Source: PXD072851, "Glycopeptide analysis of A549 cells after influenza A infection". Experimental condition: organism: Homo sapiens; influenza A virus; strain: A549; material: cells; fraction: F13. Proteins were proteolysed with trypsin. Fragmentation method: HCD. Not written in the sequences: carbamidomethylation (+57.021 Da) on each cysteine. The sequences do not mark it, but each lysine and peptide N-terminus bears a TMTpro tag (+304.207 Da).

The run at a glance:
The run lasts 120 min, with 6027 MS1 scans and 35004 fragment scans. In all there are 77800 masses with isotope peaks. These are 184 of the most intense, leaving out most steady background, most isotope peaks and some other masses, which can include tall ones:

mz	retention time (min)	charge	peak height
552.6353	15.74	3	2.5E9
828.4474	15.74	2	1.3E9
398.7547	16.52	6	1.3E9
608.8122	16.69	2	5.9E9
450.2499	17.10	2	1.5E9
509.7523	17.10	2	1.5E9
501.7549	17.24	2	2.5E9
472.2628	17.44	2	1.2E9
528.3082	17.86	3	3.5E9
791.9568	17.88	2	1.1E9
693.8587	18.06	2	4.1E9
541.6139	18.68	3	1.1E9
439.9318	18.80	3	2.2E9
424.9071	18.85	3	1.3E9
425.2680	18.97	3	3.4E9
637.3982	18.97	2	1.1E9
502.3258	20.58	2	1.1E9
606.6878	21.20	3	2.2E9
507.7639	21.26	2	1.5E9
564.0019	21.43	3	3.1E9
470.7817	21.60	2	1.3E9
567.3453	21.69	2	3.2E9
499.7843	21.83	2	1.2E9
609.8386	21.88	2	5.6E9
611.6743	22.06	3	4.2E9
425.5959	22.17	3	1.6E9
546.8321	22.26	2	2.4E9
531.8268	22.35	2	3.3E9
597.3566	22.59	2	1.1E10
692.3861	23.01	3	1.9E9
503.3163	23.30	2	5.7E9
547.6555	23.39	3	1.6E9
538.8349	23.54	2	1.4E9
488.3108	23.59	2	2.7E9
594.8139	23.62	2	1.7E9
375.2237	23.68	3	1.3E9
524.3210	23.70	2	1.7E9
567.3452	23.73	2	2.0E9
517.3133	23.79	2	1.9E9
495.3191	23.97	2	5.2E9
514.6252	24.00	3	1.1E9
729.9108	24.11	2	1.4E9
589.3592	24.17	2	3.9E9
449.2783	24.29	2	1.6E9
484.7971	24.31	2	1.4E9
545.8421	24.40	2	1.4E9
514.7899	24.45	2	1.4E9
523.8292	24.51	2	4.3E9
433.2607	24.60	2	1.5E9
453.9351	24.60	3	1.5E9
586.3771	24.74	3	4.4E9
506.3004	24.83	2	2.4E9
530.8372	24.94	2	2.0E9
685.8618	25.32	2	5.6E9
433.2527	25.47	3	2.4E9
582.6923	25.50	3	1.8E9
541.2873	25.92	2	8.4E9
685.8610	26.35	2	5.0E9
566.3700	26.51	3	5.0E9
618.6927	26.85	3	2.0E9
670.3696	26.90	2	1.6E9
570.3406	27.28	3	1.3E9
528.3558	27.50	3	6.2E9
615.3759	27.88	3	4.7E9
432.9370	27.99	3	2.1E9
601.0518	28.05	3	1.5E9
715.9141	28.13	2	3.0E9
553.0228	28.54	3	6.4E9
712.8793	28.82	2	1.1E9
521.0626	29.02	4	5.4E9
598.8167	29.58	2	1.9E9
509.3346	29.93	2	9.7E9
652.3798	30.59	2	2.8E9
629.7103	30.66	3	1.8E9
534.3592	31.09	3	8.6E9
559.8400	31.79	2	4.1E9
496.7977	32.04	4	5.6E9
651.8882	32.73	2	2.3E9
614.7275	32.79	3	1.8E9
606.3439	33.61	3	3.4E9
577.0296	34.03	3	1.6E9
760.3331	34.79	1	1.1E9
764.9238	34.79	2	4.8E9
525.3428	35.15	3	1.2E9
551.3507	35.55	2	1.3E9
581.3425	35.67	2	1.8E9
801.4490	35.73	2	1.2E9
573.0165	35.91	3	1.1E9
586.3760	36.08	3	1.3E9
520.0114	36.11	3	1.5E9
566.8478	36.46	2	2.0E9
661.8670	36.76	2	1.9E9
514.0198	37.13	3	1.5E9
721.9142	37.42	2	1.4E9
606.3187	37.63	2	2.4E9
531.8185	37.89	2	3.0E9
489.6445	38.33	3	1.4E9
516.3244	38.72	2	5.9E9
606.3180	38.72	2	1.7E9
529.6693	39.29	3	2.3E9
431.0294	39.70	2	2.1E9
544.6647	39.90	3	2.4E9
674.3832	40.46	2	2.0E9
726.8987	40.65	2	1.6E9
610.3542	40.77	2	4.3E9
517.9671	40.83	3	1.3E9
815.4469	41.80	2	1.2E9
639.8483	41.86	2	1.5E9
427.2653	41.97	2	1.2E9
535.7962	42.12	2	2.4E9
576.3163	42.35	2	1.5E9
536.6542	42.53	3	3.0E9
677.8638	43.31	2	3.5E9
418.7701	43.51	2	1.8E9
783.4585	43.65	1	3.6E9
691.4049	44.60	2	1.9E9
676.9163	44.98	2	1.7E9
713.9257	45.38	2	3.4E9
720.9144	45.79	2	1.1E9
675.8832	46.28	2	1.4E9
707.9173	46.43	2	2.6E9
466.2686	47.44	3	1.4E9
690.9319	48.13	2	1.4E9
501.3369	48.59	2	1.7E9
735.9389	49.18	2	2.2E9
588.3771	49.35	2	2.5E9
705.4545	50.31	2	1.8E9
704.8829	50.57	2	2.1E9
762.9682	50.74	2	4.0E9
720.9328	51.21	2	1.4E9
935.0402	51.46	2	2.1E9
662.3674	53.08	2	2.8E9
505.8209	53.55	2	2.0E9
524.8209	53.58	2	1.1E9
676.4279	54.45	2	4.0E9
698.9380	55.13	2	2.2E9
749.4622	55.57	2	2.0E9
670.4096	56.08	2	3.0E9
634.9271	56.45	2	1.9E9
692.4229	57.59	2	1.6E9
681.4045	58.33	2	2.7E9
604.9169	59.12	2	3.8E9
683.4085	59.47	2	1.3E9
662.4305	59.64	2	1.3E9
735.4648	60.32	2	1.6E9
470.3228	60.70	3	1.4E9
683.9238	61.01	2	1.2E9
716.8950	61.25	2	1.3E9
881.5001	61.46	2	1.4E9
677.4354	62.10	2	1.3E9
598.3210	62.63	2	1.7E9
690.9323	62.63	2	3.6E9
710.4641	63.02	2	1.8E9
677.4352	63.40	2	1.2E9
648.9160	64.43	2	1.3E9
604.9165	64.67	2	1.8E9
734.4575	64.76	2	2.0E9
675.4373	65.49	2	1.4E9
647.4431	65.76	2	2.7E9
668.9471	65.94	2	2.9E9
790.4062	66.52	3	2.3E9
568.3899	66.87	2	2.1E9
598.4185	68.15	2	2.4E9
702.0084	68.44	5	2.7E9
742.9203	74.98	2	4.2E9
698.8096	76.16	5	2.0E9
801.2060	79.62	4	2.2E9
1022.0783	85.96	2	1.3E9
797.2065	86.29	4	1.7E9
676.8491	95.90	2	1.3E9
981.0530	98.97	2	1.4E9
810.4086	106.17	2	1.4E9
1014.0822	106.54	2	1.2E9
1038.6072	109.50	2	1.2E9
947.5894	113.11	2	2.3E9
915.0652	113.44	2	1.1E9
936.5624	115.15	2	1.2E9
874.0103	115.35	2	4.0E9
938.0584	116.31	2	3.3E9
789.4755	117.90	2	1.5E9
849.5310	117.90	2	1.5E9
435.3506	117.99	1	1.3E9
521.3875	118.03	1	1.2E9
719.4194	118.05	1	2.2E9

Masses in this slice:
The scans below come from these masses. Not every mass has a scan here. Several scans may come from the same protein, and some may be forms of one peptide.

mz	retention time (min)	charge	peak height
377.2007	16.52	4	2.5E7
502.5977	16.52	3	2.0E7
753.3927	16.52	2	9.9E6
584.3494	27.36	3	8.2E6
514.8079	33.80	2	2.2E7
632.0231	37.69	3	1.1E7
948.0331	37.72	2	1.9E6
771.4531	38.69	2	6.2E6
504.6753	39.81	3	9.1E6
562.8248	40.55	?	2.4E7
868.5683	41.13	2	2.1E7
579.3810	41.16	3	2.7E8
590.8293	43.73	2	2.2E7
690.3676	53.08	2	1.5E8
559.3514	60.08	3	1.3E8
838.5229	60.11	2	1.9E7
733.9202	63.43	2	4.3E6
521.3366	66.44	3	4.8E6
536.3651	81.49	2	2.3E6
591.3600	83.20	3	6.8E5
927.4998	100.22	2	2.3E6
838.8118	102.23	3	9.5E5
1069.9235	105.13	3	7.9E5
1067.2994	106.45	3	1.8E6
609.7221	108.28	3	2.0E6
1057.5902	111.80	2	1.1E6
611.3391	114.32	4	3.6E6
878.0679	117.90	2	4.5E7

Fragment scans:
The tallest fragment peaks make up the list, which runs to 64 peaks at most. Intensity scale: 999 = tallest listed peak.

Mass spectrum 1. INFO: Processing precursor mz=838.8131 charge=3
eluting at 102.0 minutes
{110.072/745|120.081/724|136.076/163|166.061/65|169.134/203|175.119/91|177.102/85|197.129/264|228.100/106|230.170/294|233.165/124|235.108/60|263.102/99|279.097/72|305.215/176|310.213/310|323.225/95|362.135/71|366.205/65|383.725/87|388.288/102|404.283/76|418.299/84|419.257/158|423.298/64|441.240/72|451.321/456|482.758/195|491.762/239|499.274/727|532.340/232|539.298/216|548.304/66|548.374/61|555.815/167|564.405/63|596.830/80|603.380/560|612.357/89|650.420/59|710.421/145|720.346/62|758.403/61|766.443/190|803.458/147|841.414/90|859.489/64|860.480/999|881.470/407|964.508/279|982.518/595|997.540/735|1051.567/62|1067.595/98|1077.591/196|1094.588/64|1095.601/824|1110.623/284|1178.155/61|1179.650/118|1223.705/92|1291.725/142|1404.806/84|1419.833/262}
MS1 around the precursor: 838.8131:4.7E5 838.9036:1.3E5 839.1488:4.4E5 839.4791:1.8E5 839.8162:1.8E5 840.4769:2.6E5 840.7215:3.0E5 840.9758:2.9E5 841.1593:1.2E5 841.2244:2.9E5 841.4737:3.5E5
Ion assignments:
451.321	y1 +K
803.458	y5
860.480	y6 +G
997.540	y7 +H
499.274	y7(2+)
1110.623	y8 +I
555.815	y8(2+)
1223.705	y9 +L
612.357	y9(2+)
1419.833	y11 +PV
710.421	y11(2+)
419.257	b1 +N
532.340	b2 +L
603.380	b3 +A
766.443	b4 +Y
881.470	b5 +D
982.518	b6 +T
1095.601	b7 +L
1291.725	b9 +PV
1404.806	b10 +L
964.508	b6-18
1077.591	b7-18
169.134	internal PV-28
197.129	internal PV
235.108	internal AY
279.097	internal YD
310.213	internal LPV
423.298	internal LPVL
110.072	imm. H
136.076	imm. Y
305.215	tag ion
Candidate: NLAYDTLPVLIHGN[Ammonia-loss]GPTK
Chance of being right: 70%
Next best: none
Source protein: Procollagen-lysine,2-oxoglutarate 5-dioxygenase 1 (PLOD1, Q02809), if the peptide is right

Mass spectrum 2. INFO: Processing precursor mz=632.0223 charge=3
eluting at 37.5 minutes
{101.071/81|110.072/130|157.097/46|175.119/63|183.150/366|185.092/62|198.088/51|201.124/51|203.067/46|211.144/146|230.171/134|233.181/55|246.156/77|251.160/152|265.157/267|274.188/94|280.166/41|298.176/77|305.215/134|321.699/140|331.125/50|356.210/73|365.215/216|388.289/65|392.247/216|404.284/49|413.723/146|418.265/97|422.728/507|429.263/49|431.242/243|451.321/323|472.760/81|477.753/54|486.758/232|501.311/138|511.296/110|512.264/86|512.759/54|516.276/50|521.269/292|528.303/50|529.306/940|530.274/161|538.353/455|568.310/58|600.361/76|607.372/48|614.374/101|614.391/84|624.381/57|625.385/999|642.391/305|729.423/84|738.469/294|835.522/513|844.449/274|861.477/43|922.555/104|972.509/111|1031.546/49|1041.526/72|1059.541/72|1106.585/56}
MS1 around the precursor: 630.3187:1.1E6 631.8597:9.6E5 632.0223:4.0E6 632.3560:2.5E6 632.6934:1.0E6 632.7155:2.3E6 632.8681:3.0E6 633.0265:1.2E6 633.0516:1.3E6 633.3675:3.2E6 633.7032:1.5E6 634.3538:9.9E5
Ion assignments:
451.321	y1 +K
538.353	y2 +S
625.385	y3 +S
738.469	y4 +L
835.522	y5 +P
418.265	y5(2+)
922.555	y6 +S
392.247	b1 +S
529.306	b2 +H
265.157	b2(2+)
642.391	b3 +I
321.699	b3(2+)
729.423	b4 +S
365.215	b4(2+)
844.449	b5 +D
422.728	b5(2+)
972.509	b6 +Q
486.758	b6(2+)
1059.541	b7 +S
530.274	b7(2+)
607.372	y3-18
511.296	b2-18
624.381	b3-18
356.210	b4-18(2+)
413.723	b5-18(2+)
477.753	b6-18(2+)
1041.526	b7-18
521.269	b7-18(2+)
501.311	a2
614.391	a3
1031.546	a7
157.097	internal SP-28
183.150	internal PL-28
185.092	internal SP
201.124	internal IS
203.067	internal SD
211.144	internal PL
280.166	internal SPL-18
298.176	internal SPL
331.125	internal SDQ
101.071	imm. Q
110.072	imm. H
305.215	tag ion
Candidate: SHISDQSPLSSK
Chance of being right: 99%
Next best: none
Source protein: Lamina-associated polypeptide 2, isoform alpha (TMPO, P42166)

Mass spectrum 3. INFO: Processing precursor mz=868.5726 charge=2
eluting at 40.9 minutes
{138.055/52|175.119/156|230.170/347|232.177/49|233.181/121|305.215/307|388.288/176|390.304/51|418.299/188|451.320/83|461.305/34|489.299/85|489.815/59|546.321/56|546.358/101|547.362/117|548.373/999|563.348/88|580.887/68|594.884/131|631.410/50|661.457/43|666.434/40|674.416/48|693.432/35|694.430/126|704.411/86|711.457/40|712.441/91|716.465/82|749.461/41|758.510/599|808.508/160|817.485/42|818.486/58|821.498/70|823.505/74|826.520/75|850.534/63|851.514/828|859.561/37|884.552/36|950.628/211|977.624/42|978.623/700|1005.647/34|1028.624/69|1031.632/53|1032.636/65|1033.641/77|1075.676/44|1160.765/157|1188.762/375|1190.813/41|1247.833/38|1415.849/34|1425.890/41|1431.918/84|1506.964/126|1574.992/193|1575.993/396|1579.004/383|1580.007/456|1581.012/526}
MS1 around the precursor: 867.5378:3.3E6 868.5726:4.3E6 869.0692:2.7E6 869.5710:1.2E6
Ion assignments:
451.320	y1 +K
548.373	y2 +P
661.457	y3 +L
758.510	y4 +P
1190.813	y5 +K
1247.833	y6 +G
489.299	b2 +PS
546.321	b3 +G
978.623	b4 +K
489.815	b4(2+)
1075.676	b5 +P
1188.762	b6 +L
594.884	b6(2+)
461.305	a2
950.628	a4
1160.765	a6
859.561	precursor-18(2+)
674.416	internal SGKP
305.215	tag ion
Candidate: PSGKPLPK
Chance of being right: 90%
Next best: none
Source protein: Protein DEK (DEK, P35659)

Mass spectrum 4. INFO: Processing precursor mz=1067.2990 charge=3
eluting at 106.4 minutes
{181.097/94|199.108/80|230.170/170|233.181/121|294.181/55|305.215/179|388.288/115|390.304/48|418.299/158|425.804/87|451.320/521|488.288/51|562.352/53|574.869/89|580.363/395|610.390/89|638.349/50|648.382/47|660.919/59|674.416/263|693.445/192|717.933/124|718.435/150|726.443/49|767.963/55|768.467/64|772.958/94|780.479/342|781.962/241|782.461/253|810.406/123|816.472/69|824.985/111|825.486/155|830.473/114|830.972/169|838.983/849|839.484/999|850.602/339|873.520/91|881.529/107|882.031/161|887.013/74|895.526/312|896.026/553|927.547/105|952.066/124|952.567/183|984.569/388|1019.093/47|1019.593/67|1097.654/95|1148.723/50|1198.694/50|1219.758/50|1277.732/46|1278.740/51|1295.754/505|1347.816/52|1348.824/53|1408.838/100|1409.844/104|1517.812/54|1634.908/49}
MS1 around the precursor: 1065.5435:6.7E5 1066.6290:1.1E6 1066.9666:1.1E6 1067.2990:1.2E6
Ion assignments:
451.320	y1 +K
580.363	y2 +E
693.445	y3 +I
780.479	y4 +S
927.547	y5 +F
984.569	y6 +G
1097.654	y7 +I
1198.694	y8 +T
1295.754	y9 +P
648.382	y9(2+)
1408.838	y10 +L
418.299	b1 +L
850.602	b2 +K
425.804	b2(2+)
1148.723	b5 +PSN
574.869	b5(2+)
1219.758	b6 +A
610.390	b6(2+)
1347.816	b7 +Q
674.416	b7(2+)
717.933	b8(2+) +S
781.962	b9(2+) +Q
838.983	b10(2+) +N
895.526	b11(2+) +I
952.066	b12(2+) +L
562.352	y2-18
1277.732	y9-18
772.958	b9-18(2+)
830.473	b10-17(2+)
887.013	b11-17(2+)
390.304	a1
181.097	internal PT-18
199.108	internal PT
305.215	tag ion
718.435	b8(2+) M+1
782.461	b9(2+) M+1
830.972	b10-17(2+) M+1
839.484	b10(2+) M+1
896.026	b11(2+) M+1
952.567	b12(2+) M+1
1278.740	y9-18 M+1
1348.824	b7 M+1
1409.844	y10 M+1
Candidate: LKPSNAQSQNILPTIGFSIEK isolated at M+2
Chance of being right: 99%
Next best: none
Source protein: ADP-ribosylation factor-like protein 6 (ARL6, Q9H0F7)

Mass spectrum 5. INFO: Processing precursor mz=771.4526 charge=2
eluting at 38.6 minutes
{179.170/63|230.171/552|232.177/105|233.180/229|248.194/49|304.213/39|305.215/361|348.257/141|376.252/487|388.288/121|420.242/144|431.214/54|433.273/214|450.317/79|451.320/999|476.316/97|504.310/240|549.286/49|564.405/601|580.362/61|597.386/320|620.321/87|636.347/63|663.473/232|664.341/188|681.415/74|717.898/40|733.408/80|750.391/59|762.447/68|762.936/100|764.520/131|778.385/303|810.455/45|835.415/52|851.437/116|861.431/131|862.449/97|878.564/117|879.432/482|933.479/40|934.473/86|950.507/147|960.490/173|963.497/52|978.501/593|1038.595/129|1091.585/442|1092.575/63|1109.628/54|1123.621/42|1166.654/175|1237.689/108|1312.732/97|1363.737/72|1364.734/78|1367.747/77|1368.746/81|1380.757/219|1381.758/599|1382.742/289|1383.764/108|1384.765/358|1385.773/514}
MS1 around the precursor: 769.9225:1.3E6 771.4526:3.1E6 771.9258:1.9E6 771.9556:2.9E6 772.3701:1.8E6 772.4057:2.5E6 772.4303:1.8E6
Ion assignments:
451.320	y1 +K
564.405	y2 +I
663.473	y3 +V
764.520	y4 +T
878.564	y5 +N
1038.595	y6 +C
1109.628	y7 +A
1166.654	y8 +G
376.252	b1 +A
433.273	b2 +G
504.310	b3 +A
664.341	b4 +C
778.385	b5 +N
879.432	b6 +T
978.501	b7 +V
1091.585	b8 +I
960.490	b7-18
348.257	a1
476.316	a3
636.347	a4
750.391	a5
851.437	a6
950.507	a7
762.447	precursor-18(2+)
762.936	precursor-17(2+)
305.215	tag ion
Candidate: AGACNTVIK
Chance of being right: 99%
Next best: none
Source protein: Sarcoplasmic/endoplasmic reticulum calcium ATPase 3 (ATP2A3, Q93084)

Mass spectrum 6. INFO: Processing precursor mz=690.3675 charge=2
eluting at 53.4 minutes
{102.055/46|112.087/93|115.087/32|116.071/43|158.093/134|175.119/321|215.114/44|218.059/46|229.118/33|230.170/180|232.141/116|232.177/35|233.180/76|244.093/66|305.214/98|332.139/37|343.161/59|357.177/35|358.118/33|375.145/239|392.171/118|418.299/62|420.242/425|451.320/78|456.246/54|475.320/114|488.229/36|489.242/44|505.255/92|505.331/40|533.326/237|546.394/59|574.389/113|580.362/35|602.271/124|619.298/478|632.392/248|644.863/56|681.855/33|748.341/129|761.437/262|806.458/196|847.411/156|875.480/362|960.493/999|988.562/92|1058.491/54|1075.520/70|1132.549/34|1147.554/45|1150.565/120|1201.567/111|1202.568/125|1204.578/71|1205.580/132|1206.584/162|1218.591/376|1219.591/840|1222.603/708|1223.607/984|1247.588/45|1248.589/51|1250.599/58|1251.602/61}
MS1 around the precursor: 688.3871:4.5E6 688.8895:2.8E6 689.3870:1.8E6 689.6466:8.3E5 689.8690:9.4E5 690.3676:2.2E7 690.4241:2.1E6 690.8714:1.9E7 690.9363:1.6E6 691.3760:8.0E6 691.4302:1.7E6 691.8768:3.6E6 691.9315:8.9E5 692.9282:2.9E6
Ion assignments:
175.119	y1 +R
232.141	y2 +G
392.171	y3 +C
505.255	y4 +I
619.298	y5 +N
748.341	y6 +E
847.411	y7 +V
960.493	y8 +I
420.242	b1 +D
533.326	b2 +I
632.392	b3 +V
761.437	b4 +E
875.480	b5 +N
988.562	b6 +I
158.093	y1-17
215.114	y2-17
375.145	y3-17
488.229	y4-17
602.271	y5-17
505.331	a2
681.855	precursor-17(2+)
218.059	internal CG
229.118	internal VE
244.093	internal EN
343.161	internal VEN
357.177	internal ENI
456.246	internal IVEN
102.055	imm. E
112.087	imm. R-17
305.214	tag ion
Candidate: DIVENICGR
Chance of being right: 99%
Next best: none
Source protein: Lamina-associated polypeptide 2, isoform alpha (TMPO, P42166)

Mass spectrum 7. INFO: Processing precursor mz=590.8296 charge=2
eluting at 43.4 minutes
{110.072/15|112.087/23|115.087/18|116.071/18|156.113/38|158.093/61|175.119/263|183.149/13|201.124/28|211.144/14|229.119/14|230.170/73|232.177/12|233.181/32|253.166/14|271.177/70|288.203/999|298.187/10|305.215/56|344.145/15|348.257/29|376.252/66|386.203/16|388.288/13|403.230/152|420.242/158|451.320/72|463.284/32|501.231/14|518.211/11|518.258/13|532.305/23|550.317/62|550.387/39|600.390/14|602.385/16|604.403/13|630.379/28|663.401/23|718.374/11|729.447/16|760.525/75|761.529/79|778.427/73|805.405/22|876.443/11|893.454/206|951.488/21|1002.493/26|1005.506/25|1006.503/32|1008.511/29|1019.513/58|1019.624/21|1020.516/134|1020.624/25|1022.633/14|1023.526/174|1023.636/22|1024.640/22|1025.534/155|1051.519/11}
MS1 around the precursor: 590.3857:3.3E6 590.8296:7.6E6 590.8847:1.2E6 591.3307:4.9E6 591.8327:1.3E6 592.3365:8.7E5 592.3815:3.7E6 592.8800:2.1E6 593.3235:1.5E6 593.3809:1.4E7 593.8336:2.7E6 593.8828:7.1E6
Ion assignments:
175.119	y1 +R
288.203	y2 +L
403.230	y3 +D
518.258	y4 +D
718.374	y6 +SL
805.405	y7 +S
376.252	b1 +A
463.284	b2 +S
550.317	b3 +S
663.401	b4 +L
778.427	b5 +D
893.454	b6 +D
158.093	y1-17
271.177	y2-17
386.203	y3-17
501.231	y4-17
532.305	b3-18
348.257	a1
201.124	internal SL
229.119	internal LD
344.145	internal LDD
112.087	imm. R-17
305.215	tag ion
Candidate: ASSLDDLR
Chance of being right: 99%
Next best: none
Source protein: 28S rRNA (cytosine-C(5))-methyltransferase (NSUN5, Q96P11)

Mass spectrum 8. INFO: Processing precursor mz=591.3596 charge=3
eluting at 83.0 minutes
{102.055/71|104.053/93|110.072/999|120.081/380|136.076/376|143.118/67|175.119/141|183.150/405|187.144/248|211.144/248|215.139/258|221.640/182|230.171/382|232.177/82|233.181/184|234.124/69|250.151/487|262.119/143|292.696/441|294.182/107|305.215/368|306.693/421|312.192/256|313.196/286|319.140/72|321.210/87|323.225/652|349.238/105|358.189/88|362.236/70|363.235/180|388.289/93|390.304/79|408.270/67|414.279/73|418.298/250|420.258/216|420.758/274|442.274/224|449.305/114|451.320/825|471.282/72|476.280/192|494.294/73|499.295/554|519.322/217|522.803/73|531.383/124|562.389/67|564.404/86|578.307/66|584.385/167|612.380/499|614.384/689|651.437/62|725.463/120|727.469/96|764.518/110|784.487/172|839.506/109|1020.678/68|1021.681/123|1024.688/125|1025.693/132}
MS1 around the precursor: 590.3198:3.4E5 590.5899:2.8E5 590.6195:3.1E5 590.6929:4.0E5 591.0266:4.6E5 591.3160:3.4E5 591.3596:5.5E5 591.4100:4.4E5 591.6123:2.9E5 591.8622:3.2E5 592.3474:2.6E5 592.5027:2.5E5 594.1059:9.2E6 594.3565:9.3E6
Ion assignments: nothing assigned
Candidate: none found

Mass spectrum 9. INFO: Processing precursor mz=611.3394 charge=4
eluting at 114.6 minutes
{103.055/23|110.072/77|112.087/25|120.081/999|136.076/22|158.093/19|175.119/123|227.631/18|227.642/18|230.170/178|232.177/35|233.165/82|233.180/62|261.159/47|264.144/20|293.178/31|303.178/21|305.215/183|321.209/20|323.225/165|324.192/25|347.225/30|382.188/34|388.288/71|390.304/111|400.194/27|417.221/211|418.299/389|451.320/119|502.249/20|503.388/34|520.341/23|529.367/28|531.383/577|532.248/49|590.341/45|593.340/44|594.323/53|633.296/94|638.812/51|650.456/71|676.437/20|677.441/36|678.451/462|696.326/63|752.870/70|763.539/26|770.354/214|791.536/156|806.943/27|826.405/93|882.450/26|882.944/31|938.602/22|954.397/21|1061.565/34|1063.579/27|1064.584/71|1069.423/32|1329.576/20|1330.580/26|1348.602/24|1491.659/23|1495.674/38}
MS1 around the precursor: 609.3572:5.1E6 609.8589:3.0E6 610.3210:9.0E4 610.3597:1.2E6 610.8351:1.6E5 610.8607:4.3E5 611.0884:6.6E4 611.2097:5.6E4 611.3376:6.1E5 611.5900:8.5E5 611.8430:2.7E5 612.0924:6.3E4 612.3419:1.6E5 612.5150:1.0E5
Ion assignments: nothing assigned
Candidate: no confident match

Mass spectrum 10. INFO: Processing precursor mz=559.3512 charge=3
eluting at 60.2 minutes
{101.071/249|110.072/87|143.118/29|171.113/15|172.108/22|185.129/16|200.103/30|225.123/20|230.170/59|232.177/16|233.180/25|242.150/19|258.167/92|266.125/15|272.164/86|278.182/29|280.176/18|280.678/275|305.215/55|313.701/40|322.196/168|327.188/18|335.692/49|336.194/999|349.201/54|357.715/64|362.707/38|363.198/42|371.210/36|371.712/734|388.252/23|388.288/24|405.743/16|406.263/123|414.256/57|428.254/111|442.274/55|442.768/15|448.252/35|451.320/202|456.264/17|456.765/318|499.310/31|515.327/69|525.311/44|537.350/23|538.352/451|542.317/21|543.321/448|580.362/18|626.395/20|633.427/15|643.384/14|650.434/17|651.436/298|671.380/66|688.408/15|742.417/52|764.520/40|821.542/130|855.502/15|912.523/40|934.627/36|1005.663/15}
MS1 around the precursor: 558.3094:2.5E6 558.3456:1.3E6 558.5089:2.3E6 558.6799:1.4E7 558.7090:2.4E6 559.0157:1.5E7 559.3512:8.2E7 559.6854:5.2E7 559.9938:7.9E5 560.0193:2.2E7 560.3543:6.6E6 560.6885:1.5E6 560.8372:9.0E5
Ion assignments:
451.320	y1 +K
538.352	y2 +S
651.436	y3 +L
764.520	y4 +I
821.542	y5 +G
934.627	y6 +L
1005.663	y7 +A
406.263	b1 +T
543.321	b2 +H
272.164	b2(2+)
671.380	b3 +Q
336.194	b3(2+)
742.417	b4 +A
371.712	b4(2+)
855.502	b5 +L
428.254	b5(2+)
912.523	b6 +G
456.765	b6(2+)
633.427	y3-18
525.311	b2-18
327.188	b3-18(2+)
362.707	b4-18(2+)
363.198	b4-17(2+)
448.252	b6-17(2+)
515.327	a2
643.384	a3
143.118	internal LG-28
171.113	internal LG
172.108	internal QA-28
185.129	internal AL
200.103	internal QA
242.150	internal ALG
266.125	internal HQ
101.071	imm. Q
110.072	imm. H
305.215	tag ion
Candidate: THQALGILSK
Chance of being right: 99%
Next best: none
Source protein: Lamina-associated polypeptide 2, isoform alpha (TMPO, P42166)

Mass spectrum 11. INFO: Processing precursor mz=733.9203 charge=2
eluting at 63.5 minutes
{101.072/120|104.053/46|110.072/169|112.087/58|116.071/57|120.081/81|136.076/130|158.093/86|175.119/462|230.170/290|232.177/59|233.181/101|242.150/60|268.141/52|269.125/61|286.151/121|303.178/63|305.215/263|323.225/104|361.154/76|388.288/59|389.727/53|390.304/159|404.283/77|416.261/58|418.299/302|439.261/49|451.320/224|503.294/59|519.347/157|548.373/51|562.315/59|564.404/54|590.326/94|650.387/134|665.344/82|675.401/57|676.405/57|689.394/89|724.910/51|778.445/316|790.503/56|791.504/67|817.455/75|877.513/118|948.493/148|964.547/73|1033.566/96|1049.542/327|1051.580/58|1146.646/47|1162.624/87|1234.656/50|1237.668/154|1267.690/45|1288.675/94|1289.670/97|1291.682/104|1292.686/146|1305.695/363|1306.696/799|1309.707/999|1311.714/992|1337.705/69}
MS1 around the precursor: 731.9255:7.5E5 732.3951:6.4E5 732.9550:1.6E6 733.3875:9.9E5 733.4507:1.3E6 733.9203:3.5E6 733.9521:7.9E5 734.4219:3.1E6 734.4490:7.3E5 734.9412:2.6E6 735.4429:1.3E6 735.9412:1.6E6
Ion assignments:
175.119	y1 +R
303.178	y2 +Q
416.261	y3 +L
503.294	y4 +S
590.326	y5 +S
689.394	y6 +V
817.455	y7 +Q
948.493	y8 +M
1049.542	y9 +T
418.299	b1 +L
519.347	b2 +T
650.387	b3 +M
778.445	b4 +Q
877.513	b5 +V
964.547	b6 +S
1051.580	b7 +S
158.093	y1-17
286.151	y2-17
1033.566	b7-18
1146.646	b8-18
390.304	a1
724.910	precursor-18(2+)
361.154	internal TMQ
101.072	imm. Q
104.053	imm. M
112.087	imm. R-17
305.215	tag ion
Candidate: LTMQVSSLQR
Chance of being right: 99%
Next best: none
Source protein: Protein DEK (DEK, P35659)

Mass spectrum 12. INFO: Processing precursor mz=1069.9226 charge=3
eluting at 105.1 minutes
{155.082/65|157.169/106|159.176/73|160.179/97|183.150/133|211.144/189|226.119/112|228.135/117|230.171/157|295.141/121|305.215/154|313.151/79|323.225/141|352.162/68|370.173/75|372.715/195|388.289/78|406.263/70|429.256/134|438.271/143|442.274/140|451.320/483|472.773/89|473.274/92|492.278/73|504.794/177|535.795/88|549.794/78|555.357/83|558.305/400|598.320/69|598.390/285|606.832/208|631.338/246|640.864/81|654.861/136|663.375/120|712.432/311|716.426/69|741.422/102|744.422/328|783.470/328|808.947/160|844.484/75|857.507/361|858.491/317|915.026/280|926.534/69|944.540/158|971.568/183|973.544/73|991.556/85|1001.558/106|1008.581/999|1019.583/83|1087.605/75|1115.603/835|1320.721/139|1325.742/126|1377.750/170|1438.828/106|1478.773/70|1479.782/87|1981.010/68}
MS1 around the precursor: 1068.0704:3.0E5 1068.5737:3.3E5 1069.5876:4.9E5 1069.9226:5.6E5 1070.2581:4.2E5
Ion assignments:
451.320	y1 +K
598.390	y2 +F
712.432	y3 +N
783.470	y4 +A
1008.581	y6 +PQ
504.794	y6(2+)
1320.721	y9 +PSQ
1377.750	y10 +G
991.556	y6-17
631.338	b3-64
744.422	b4-64
857.507	b5-64
944.540	b6-64
1001.558	b7-64
1115.603	b8-64
1325.742	b10-64
1438.828	b11-64
295.141	internal PSQ-18
313.151	internal PSQ
370.173	internal GPSQ
438.271	internal NPLL
305.215	tag ion
Candidate: M[Oxidation]ENILSGNPLLNLTGPSQPQANFK
Chance of being right: 90%
Next best: none
Source protein: Spliceosome-associated protein CWC15 homolog (CWC15, Q9P013)

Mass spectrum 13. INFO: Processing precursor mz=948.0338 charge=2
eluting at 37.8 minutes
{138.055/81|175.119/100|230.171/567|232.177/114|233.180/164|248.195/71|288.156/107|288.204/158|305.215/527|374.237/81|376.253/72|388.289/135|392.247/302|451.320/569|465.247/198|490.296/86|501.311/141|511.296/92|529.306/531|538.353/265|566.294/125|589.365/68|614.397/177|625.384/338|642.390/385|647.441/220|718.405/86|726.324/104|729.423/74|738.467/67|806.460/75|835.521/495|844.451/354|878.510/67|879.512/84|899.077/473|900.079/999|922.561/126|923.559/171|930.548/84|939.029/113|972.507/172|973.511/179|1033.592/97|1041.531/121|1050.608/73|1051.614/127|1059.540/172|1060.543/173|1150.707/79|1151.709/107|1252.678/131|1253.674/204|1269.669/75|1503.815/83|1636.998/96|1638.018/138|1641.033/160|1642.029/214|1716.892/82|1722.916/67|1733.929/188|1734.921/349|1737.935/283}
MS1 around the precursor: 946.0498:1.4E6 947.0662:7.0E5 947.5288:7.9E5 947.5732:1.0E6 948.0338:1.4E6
Ion assignments:
451.320	y1 +K
538.353	y2 +S
625.384	y3 +S
738.467	y4 +L
835.521	y5 +P
922.561	y6 +S
1050.608	y7 +Q
1252.678	y9 +SD
392.247	b1 +S
529.306	b2 +H
642.390	b3 +I
729.423	b4 +S
844.451	b5 +D
972.507	b6 +Q
1059.540	b7 +S
1269.669	b9 +PL
1033.592	y7-17
511.296	b2-18
1041.531	b7-18
501.311	a2
614.397	a3
288.156	internal LSS
305.215	tag ion
923.559	y6 M+1
973.511	b6 M+1
1051.614	y7 M+1
1060.543	b7 M+1
1253.674	y9 M+1
Candidate: SHISDQSPLSSK isolated at M+1
Chance of being right: 99%
Next best: none
Source protein: Lamina-associated polypeptide 2, isoform alpha (TMPO, P42166)

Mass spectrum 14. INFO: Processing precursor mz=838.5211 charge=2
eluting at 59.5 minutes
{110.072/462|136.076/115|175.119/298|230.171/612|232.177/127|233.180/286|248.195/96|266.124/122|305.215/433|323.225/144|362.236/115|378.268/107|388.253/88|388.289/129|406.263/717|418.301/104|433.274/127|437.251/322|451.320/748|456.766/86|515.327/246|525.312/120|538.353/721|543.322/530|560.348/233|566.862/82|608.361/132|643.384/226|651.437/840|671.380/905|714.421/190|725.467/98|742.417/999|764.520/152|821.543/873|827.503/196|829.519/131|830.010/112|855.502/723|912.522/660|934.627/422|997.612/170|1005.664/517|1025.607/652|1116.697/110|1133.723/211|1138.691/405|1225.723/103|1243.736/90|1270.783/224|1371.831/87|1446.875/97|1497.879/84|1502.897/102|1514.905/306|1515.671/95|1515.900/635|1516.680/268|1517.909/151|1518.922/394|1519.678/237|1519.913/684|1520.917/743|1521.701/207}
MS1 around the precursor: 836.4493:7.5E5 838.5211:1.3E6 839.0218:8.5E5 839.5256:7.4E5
Same neutral mass as scan 10, in a different charge state. Recurring here: that scan's b6(2+), y1, y2, y3, y4, y5, y6 and y7.
Ion assignments:
451.320	y1 +K
538.353	y2 +S
651.437	y3 +L
764.520	y4 +I
821.543	y5 +G
934.627	y6 +L
1005.664	y7 +A
1133.723	y8 +Q
1270.783	y9 +H
406.263	b1 +T
543.322	b2 +H
671.380	b3 +Q
742.417	b4 +A
855.502	b5 +L
912.522	b6 +G
456.766	b6(2+)
1025.607	b7 +I
1138.691	b8 +L
1225.723	b9 +S
1116.697	y8-17
525.312	b2-18
378.268	a1
515.327	a2
643.384	a3
714.421	a4
827.503	a5
997.612	a7
829.519	precursor-18(2+)
830.010	precursor-17(2+)
266.124	internal HQ
110.072	imm. H
305.215	tag ion
Candidate: THQALGILSK
Chance of being right: 99%
Next best: none
Source protein: Lamina-associated polypeptide 2, isoform alpha (TMPO, P42166)

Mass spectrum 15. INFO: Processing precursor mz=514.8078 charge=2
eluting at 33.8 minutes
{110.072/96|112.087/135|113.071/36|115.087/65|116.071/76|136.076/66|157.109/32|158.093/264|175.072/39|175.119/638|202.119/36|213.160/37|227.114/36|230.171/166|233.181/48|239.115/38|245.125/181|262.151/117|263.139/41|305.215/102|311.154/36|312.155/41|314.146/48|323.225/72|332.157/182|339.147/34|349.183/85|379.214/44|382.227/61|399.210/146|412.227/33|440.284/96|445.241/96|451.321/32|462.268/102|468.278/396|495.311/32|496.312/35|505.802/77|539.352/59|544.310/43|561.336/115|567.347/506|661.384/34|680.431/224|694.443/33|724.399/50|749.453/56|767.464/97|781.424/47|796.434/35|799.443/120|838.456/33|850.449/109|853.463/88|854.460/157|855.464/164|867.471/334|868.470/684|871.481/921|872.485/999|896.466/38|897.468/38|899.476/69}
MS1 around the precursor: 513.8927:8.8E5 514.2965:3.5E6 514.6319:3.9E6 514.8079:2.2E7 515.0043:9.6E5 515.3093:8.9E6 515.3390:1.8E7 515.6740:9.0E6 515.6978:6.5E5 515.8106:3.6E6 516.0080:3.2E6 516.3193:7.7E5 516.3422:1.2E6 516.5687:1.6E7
Ion assignments: nothing assigned
Candidate: none found

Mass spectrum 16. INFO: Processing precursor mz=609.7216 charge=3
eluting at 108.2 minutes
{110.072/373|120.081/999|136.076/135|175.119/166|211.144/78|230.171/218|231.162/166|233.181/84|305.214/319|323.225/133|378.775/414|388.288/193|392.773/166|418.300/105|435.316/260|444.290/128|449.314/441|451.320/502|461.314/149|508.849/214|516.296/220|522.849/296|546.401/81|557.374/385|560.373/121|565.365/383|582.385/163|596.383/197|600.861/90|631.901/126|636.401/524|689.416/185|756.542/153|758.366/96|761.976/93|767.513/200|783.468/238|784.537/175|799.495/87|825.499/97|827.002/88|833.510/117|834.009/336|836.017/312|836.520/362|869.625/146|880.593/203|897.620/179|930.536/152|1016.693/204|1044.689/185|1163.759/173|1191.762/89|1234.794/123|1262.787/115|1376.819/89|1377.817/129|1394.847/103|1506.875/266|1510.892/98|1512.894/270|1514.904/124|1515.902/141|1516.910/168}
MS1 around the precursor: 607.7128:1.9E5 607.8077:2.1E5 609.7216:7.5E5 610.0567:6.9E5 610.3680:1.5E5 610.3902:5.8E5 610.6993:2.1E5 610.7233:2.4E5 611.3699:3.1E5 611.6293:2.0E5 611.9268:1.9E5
Ion assignments:
451.320	y1 +K
565.365	y2 +N
636.401	y3 +A
783.468	y4 +F
930.536	y5 +F
461.314	b1 +R
231.162	b1(2+)
784.537	b4 +IPI
392.773	b4(2+)
897.620	b5 +L
449.314	b5(2+)
1044.689	b6 +F
522.849	b6(2+)
1191.762	b7 +F
596.383	b7(2+)
1262.787	b8 +A
631.901	b8(2+)
557.374	b2-17
767.513	b4-17
880.593	b5-17
546.401	a2
756.542	a4
869.625	a5
1016.693	a6
1163.759	a7
1234.794	a8
211.144	internal IP
120.081	imm. F
305.214	tag ion
Candidate: RIPILFFANK
Chance of being right: 99%
Next best: none
Source protein: ADP-ribosylation factor-like protein 6 (ARL6, Q9H0F7)

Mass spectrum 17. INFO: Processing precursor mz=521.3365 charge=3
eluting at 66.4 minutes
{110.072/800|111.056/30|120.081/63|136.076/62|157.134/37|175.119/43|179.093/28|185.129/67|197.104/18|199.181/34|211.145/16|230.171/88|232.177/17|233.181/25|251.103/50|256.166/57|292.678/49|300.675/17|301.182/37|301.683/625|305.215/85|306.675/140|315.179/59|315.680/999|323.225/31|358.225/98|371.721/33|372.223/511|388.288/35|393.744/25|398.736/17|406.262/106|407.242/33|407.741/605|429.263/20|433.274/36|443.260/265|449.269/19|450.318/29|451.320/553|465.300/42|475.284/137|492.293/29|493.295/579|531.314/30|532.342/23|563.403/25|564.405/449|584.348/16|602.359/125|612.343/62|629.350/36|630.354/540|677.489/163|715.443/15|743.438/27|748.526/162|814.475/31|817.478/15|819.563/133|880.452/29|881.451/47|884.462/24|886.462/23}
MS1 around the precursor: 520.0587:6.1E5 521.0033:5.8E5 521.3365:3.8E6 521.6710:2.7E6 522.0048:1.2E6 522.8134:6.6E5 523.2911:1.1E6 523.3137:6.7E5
Ion assignments:
451.320	y1 +K
564.405	y2 +L
677.489	y3 +L
748.526	y4 +A
819.563	y5 +A
406.262	b1 +T
493.295	b2 +S
630.354	b3 +H
315.680	b3(2+)
743.438	b4 +L
372.223	b4(2+)
814.475	b5 +A
407.741	b5(2+)
443.260	b6(2+) +A
475.284	b2-18
612.343	b3-18
306.675	b3-18(2+)
398.736	b5-18(2+)
465.300	a2
602.359	a3
715.443	a4
157.134	internal LA-28
185.129	internal LA
256.166	internal LAA
110.072	imm. H
305.215	tag ion
Candidate: TSHLAALLK
Chance of being right: 99%
Next best: none
Source protein: 28S rRNA (cytosine-C(5))-methyltransferase (NSUN5, Q96P11) (or a close relative)

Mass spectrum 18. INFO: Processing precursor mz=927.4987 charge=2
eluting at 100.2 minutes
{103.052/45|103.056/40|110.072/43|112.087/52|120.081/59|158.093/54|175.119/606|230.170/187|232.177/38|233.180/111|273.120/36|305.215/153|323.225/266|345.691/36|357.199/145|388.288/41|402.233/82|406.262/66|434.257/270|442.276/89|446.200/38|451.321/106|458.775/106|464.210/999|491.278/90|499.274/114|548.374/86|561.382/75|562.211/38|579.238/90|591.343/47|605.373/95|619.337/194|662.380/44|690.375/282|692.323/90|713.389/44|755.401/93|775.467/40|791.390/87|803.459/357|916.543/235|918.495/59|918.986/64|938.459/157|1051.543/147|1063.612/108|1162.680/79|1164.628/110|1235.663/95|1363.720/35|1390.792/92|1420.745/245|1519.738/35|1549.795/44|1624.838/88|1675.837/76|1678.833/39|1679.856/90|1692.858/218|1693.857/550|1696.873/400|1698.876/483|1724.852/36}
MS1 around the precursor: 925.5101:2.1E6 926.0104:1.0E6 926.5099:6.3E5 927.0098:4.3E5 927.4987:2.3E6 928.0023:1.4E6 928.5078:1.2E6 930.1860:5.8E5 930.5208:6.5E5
Ion assignments:
175.119	y1 +R
464.210	y4 +SSD
579.238	y5 +D
692.323	y6 +I
791.390	y7 +V
938.459	y8 +F
1051.543	y9 +I
1164.628	y10 +I
1235.663	y11 +A
1363.720	y12 +Q
1420.745	y13 +G
434.257	b1 +E
491.278	b2 +G
619.337	b3 +Q
690.375	b4 +A
803.459	b5 +I
916.543	b6 +I
1063.612	b7 +F
1162.680	b8 +V
1390.792	b10 +ID
158.093	y1-17
273.120	y2-17
446.200	y4-18
562.211	y5-17
406.262	a1
591.343	a3
662.380	a4
775.467	a5
918.495	precursor-18(2+)
918.986	precursor-17(2+)
112.087	imm. R-17
120.081	imm. F
305.215	tag ion
Candidate: EGQAIIFVIDSSDR
Chance of being right: 99%
Next best: none
Source protein: ADP-ribosylation factor-like protein 6 (ARL6, Q9H0F7)

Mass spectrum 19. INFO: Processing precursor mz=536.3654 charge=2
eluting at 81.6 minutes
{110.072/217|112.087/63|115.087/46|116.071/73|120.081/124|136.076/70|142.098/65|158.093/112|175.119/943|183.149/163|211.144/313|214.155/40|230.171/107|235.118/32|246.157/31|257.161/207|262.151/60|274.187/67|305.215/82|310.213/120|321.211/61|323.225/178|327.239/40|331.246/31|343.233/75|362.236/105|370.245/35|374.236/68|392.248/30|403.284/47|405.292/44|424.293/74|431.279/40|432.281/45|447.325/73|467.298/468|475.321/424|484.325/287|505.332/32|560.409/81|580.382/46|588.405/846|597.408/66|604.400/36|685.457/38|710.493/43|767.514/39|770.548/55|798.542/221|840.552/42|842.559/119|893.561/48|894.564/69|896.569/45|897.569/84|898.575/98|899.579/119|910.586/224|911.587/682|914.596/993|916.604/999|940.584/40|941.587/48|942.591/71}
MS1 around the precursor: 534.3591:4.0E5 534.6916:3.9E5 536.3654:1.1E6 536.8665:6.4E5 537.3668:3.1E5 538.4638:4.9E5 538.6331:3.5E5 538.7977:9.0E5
Ion assignments:
175.119	y1 +R
274.187	y2 +V
484.325	y4 +PL
597.408	y5 +L
710.493	y6 +L
362.236	b1 +G
475.321	b2 +L
588.405	b3 +L
685.457	b4 +P
798.542	b5 +L
158.093	y1-17
257.161	y2-17
370.245	y3-17
467.298	y4-17
580.382	y5-17
447.325	a2
560.409	a3
770.548	a5
310.213	internal PLV
112.087	imm. R-17
305.215	tag ion
Candidate: GLLPLVR
Chance of being right: 85%
Next best: none
Source protein: B-cell lymphoma 3 protein (BCL3, P20749)

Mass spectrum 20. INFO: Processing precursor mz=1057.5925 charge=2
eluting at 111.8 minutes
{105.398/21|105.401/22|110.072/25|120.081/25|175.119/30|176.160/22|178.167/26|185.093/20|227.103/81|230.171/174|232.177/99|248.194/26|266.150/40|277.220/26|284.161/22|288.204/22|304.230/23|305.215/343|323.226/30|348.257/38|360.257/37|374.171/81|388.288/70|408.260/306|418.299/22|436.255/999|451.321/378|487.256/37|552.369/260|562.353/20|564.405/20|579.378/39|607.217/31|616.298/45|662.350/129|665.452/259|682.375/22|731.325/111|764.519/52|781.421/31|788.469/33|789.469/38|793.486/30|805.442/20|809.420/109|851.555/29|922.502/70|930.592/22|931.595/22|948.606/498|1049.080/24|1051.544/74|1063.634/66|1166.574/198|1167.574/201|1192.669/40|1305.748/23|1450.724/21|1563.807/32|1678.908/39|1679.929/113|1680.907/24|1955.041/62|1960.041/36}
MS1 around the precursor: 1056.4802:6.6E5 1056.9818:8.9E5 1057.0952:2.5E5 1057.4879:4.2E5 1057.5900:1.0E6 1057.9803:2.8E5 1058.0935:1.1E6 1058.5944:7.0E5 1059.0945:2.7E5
Ion assignments:
451.321	y1 +K
552.369	y2 +T
665.452	y3 +L
764.519	y4 +V
851.555	y5 +S
948.606	y6 +P
1063.634	y7 +D
1192.669	y8 +E
1305.748	y9 +L
436.255	b1 +M
662.350	b3 +PE
809.420	b4 +F
922.502	b5 +L
1051.544	b6 +E
1166.574	b7 +D
930.592	y6-18
408.260	a1
781.421	a4
1049.080	precursor-17(2+)
185.093	internal PS
227.103	internal PE
266.150	internal PSV-18
284.161	internal PSV
374.171	internal PEF
487.256	internal PEFL
616.298	internal PEFLE
731.325	internal PEFLED
120.081	imm. F
305.215	tag ion
931.595	y6-18 M+1
1167.574	b7 M+1
Candidate: MPEFLEDPSVLTK
Chance of being right: 99%
Next best: none
Source protein: Lamina-associated polypeptide 2, isoform alpha (TMPO, P42166)

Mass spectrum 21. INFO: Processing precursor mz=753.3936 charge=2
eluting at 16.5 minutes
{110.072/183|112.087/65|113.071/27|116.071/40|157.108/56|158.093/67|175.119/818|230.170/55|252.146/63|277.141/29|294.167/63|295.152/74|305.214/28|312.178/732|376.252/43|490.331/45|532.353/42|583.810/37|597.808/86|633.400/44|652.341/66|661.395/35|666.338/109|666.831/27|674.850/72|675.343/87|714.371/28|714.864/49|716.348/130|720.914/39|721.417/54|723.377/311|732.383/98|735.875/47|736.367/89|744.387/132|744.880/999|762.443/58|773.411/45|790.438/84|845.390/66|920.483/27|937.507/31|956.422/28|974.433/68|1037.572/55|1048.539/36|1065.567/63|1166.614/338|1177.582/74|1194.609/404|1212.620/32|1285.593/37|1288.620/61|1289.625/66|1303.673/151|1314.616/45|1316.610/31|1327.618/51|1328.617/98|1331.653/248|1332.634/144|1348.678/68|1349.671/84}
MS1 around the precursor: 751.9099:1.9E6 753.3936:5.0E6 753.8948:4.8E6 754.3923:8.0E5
Ion assignments:
175.119	y1 +R
312.178	y2 +H
716.348	y5 +FQE
845.390	y6 +E
974.433	y7 +E
376.252	b1 +A
532.353	b2 +R
661.395	b3 +E
790.438	b4 +E
937.507	b5 +F
1065.567	b6 +Q
1194.609	b7 +E
597.808	b7(2+)
666.338	b8(2+) +H
157.108	y1-18
158.093	y1-17
294.167	y2-18
295.152	y2-17
956.422	y7-18
773.411	b4-17
920.483	b5-17
1048.539	b6-17
1177.582	b7-17
633.400	a3
762.443	a4
1037.572	a6
1166.614	a7
744.387	precursor-18(2+)
744.880	precursor-17(2+)
110.072	imm. H
112.087	imm. R-17
305.214	tag ion
Candidate: AREEFQEHR
Chance of being right: 99%
Next best: none
Source protein: tRNA (adenine(58)-N(1))-methyltransferase catalytic subunit TRMT61A (TRMT61A, Q96FX7)

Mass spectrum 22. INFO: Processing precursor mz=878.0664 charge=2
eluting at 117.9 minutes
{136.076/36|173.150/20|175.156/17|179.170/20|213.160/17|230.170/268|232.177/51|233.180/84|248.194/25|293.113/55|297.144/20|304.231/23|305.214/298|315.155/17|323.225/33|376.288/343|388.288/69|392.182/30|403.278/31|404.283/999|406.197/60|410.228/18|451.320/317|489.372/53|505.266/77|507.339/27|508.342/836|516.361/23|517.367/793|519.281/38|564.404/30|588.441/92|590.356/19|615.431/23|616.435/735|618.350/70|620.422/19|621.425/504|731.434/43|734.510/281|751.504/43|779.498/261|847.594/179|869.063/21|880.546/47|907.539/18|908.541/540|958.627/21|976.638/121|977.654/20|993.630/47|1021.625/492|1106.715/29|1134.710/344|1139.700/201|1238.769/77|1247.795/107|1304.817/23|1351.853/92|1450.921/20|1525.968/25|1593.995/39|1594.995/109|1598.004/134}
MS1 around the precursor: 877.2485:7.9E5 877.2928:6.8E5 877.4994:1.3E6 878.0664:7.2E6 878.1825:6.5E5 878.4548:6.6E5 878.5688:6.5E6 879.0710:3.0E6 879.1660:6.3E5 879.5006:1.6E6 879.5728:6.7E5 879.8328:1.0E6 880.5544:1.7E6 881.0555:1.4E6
Ion assignments:
451.320	y1 +K
508.342	y2 +G
621.425	y3 +L
734.510	y4 +L
847.594	y5 +L
976.638	y6 +E
1139.700	y7 +Y
1238.769	y8 +V
1351.853	y9 +L
404.283	b1 +V
517.367	b2 +L
616.435	b3 +V
779.498	b4 +Y
908.541	b5 +E
1021.625	b6 +L
1134.710	b7 +L
1247.795	b8 +L
1304.817	b9 +G
958.627	y6-18
376.288	a1
489.372	a2
588.441	a3
751.504	a4
880.546	a5
993.630	a6
1106.715	a7
869.063	precursor-18(2+)
213.160	internal LV
293.113	internal YE
392.182	internal VYE
406.197	internal YEL
505.266	internal LVYE
519.281	internal YELL
136.076	imm. Y
305.214	tag ion
Candidate: VLVYELLLGK
Chance of being right: 99%
Next best: none
Source protein: 28S rRNA (cytosine-C(5))-methyltransferase (NSUN5, Q96P11)

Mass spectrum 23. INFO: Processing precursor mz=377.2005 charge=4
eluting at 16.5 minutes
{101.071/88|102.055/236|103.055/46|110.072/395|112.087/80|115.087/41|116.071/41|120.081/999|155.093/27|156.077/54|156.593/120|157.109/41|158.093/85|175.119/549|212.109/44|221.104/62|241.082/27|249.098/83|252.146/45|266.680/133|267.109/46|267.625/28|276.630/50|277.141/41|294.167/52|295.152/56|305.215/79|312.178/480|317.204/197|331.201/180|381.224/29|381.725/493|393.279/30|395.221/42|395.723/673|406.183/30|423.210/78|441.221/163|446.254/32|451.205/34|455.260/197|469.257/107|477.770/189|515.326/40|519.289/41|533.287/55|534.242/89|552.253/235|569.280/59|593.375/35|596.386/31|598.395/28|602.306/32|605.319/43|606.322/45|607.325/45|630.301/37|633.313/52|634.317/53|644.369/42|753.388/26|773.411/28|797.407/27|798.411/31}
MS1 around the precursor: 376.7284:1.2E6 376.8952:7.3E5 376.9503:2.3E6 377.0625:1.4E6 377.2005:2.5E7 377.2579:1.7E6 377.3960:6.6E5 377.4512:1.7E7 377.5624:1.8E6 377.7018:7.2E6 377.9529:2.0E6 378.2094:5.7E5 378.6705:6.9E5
Ion assignments:
175.119	y1 +R
312.178	y2 +H
156.593	y2(2+)
441.221	y3 +E
569.280	y4 +Q
266.680	b2(2+) +AR
331.201	b3(2+) +E
395.723	b4(2+) +E
469.257	b5(2+) +F
533.287	b6(2+) +Q
157.109	y1-18
158.093	y1-17
294.167	y2-18
295.152	y2-17
423.210	y3-18
212.109	y3-18(2+)
552.253	y4-17
276.630	y4-17(2+)
515.326	b2-17
644.369	b3-17
773.411	b4-17
753.388	precursor(2+)
249.098	internal EH-18
267.109	internal EH
101.071	imm. Q
102.055	imm. E
110.072	imm. H
112.087	imm. R-17
120.081	imm. F
305.215	tag ion
Candidate: AREEFQEHR
Chance of being right: 99%
Next best: none
Source protein: tRNA (adenine(58)-N(1))-methyltransferase catalytic subunit TRMT61A (TRMT61A, Q96FX7)

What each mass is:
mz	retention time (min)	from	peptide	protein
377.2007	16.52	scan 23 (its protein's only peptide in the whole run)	AREEFQEHR	TRMT61A (rests on one peptide)
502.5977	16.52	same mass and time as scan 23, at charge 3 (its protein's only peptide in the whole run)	AREEFQEHR	TRMT61A (rests on one peptide)
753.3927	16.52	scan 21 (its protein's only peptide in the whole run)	AREEFQEHR	TRMT61A (rests on one peptide)
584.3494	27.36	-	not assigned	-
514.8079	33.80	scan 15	not assigned	-
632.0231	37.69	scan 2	SHISDQSPLSSK	TMPO
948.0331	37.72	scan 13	SHISDQSPLSSK isolated at M+1	TMPO
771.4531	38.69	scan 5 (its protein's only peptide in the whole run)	AGACNTVIK	ATP2A3 (rests on one peptide)
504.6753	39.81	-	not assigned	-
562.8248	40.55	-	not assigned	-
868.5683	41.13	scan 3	PSGKPLPK	DEK
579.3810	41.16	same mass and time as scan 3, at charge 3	PSGKPLPK	DEK
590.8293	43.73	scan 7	ASSLDDLR	NSUN5
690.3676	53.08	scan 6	DIVENICGR	TMPO
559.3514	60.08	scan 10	THQALGILSK	TMPO
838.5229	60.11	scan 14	THQALGILSK	TMPO
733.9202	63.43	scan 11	LTMQVSSLQR	DEK
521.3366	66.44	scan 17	TSHLAALLK	NSUN5 (or a close relative)
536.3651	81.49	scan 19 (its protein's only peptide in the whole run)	GLLPLVR	BCL3 (rests on one peptide)
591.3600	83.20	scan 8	not assigned	-
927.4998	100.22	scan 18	EGQAIIFVIDSSDR	ARL6
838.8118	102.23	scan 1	NLAYDTLPVLIHGN[Ammonia-loss]GPTK (uncertain)	PLOD1, if the peptide is right
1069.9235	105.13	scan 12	M[Oxidation]ENILSGNPLLNLTGPSQPQANFK	CWC15
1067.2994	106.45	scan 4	LKPSNAQSQNILPTIGFSIEK isolated at M+2	ARL6
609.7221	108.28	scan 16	RIPILFFANK	ARL6
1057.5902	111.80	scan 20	MPEFLEDPSVLTK	TMPO
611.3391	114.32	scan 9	not assigned	-
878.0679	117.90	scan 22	VLVYELLLGK	NSUN5

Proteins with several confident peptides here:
- Scans 2, 6, 10, 13, 14 and 20: 4 peptides of Lamina-associated polypeptide 2, isoform alpha (TMPO, P42166). These scans cover residues 1-13, 324-332, 345-356 and 611-620 of its 694 residues.
- Scans 3 and 11: 2 peptides of Protein DEK (DEK, P35659). These scans cover residues 66-75 and 188-195 of its 375 residues.
- Scans 4, 16 and 18: 3 peptides of ADP-ribosylation factor-like protein 6 (ARL6, Q9H0F7). These scans cover residues 37-57, 86-99 and 122-131 of its 186 residues.
- Scans 7, 17 and 22: 3 peptides of 28S rRNA (cytosine-C(5))-methyltransferase (NSUN5, Q96P11). These scans cover residues 73-82, 165-172 and 241-249 of its 429 residues. 1 of the peptides could also come from a close relative.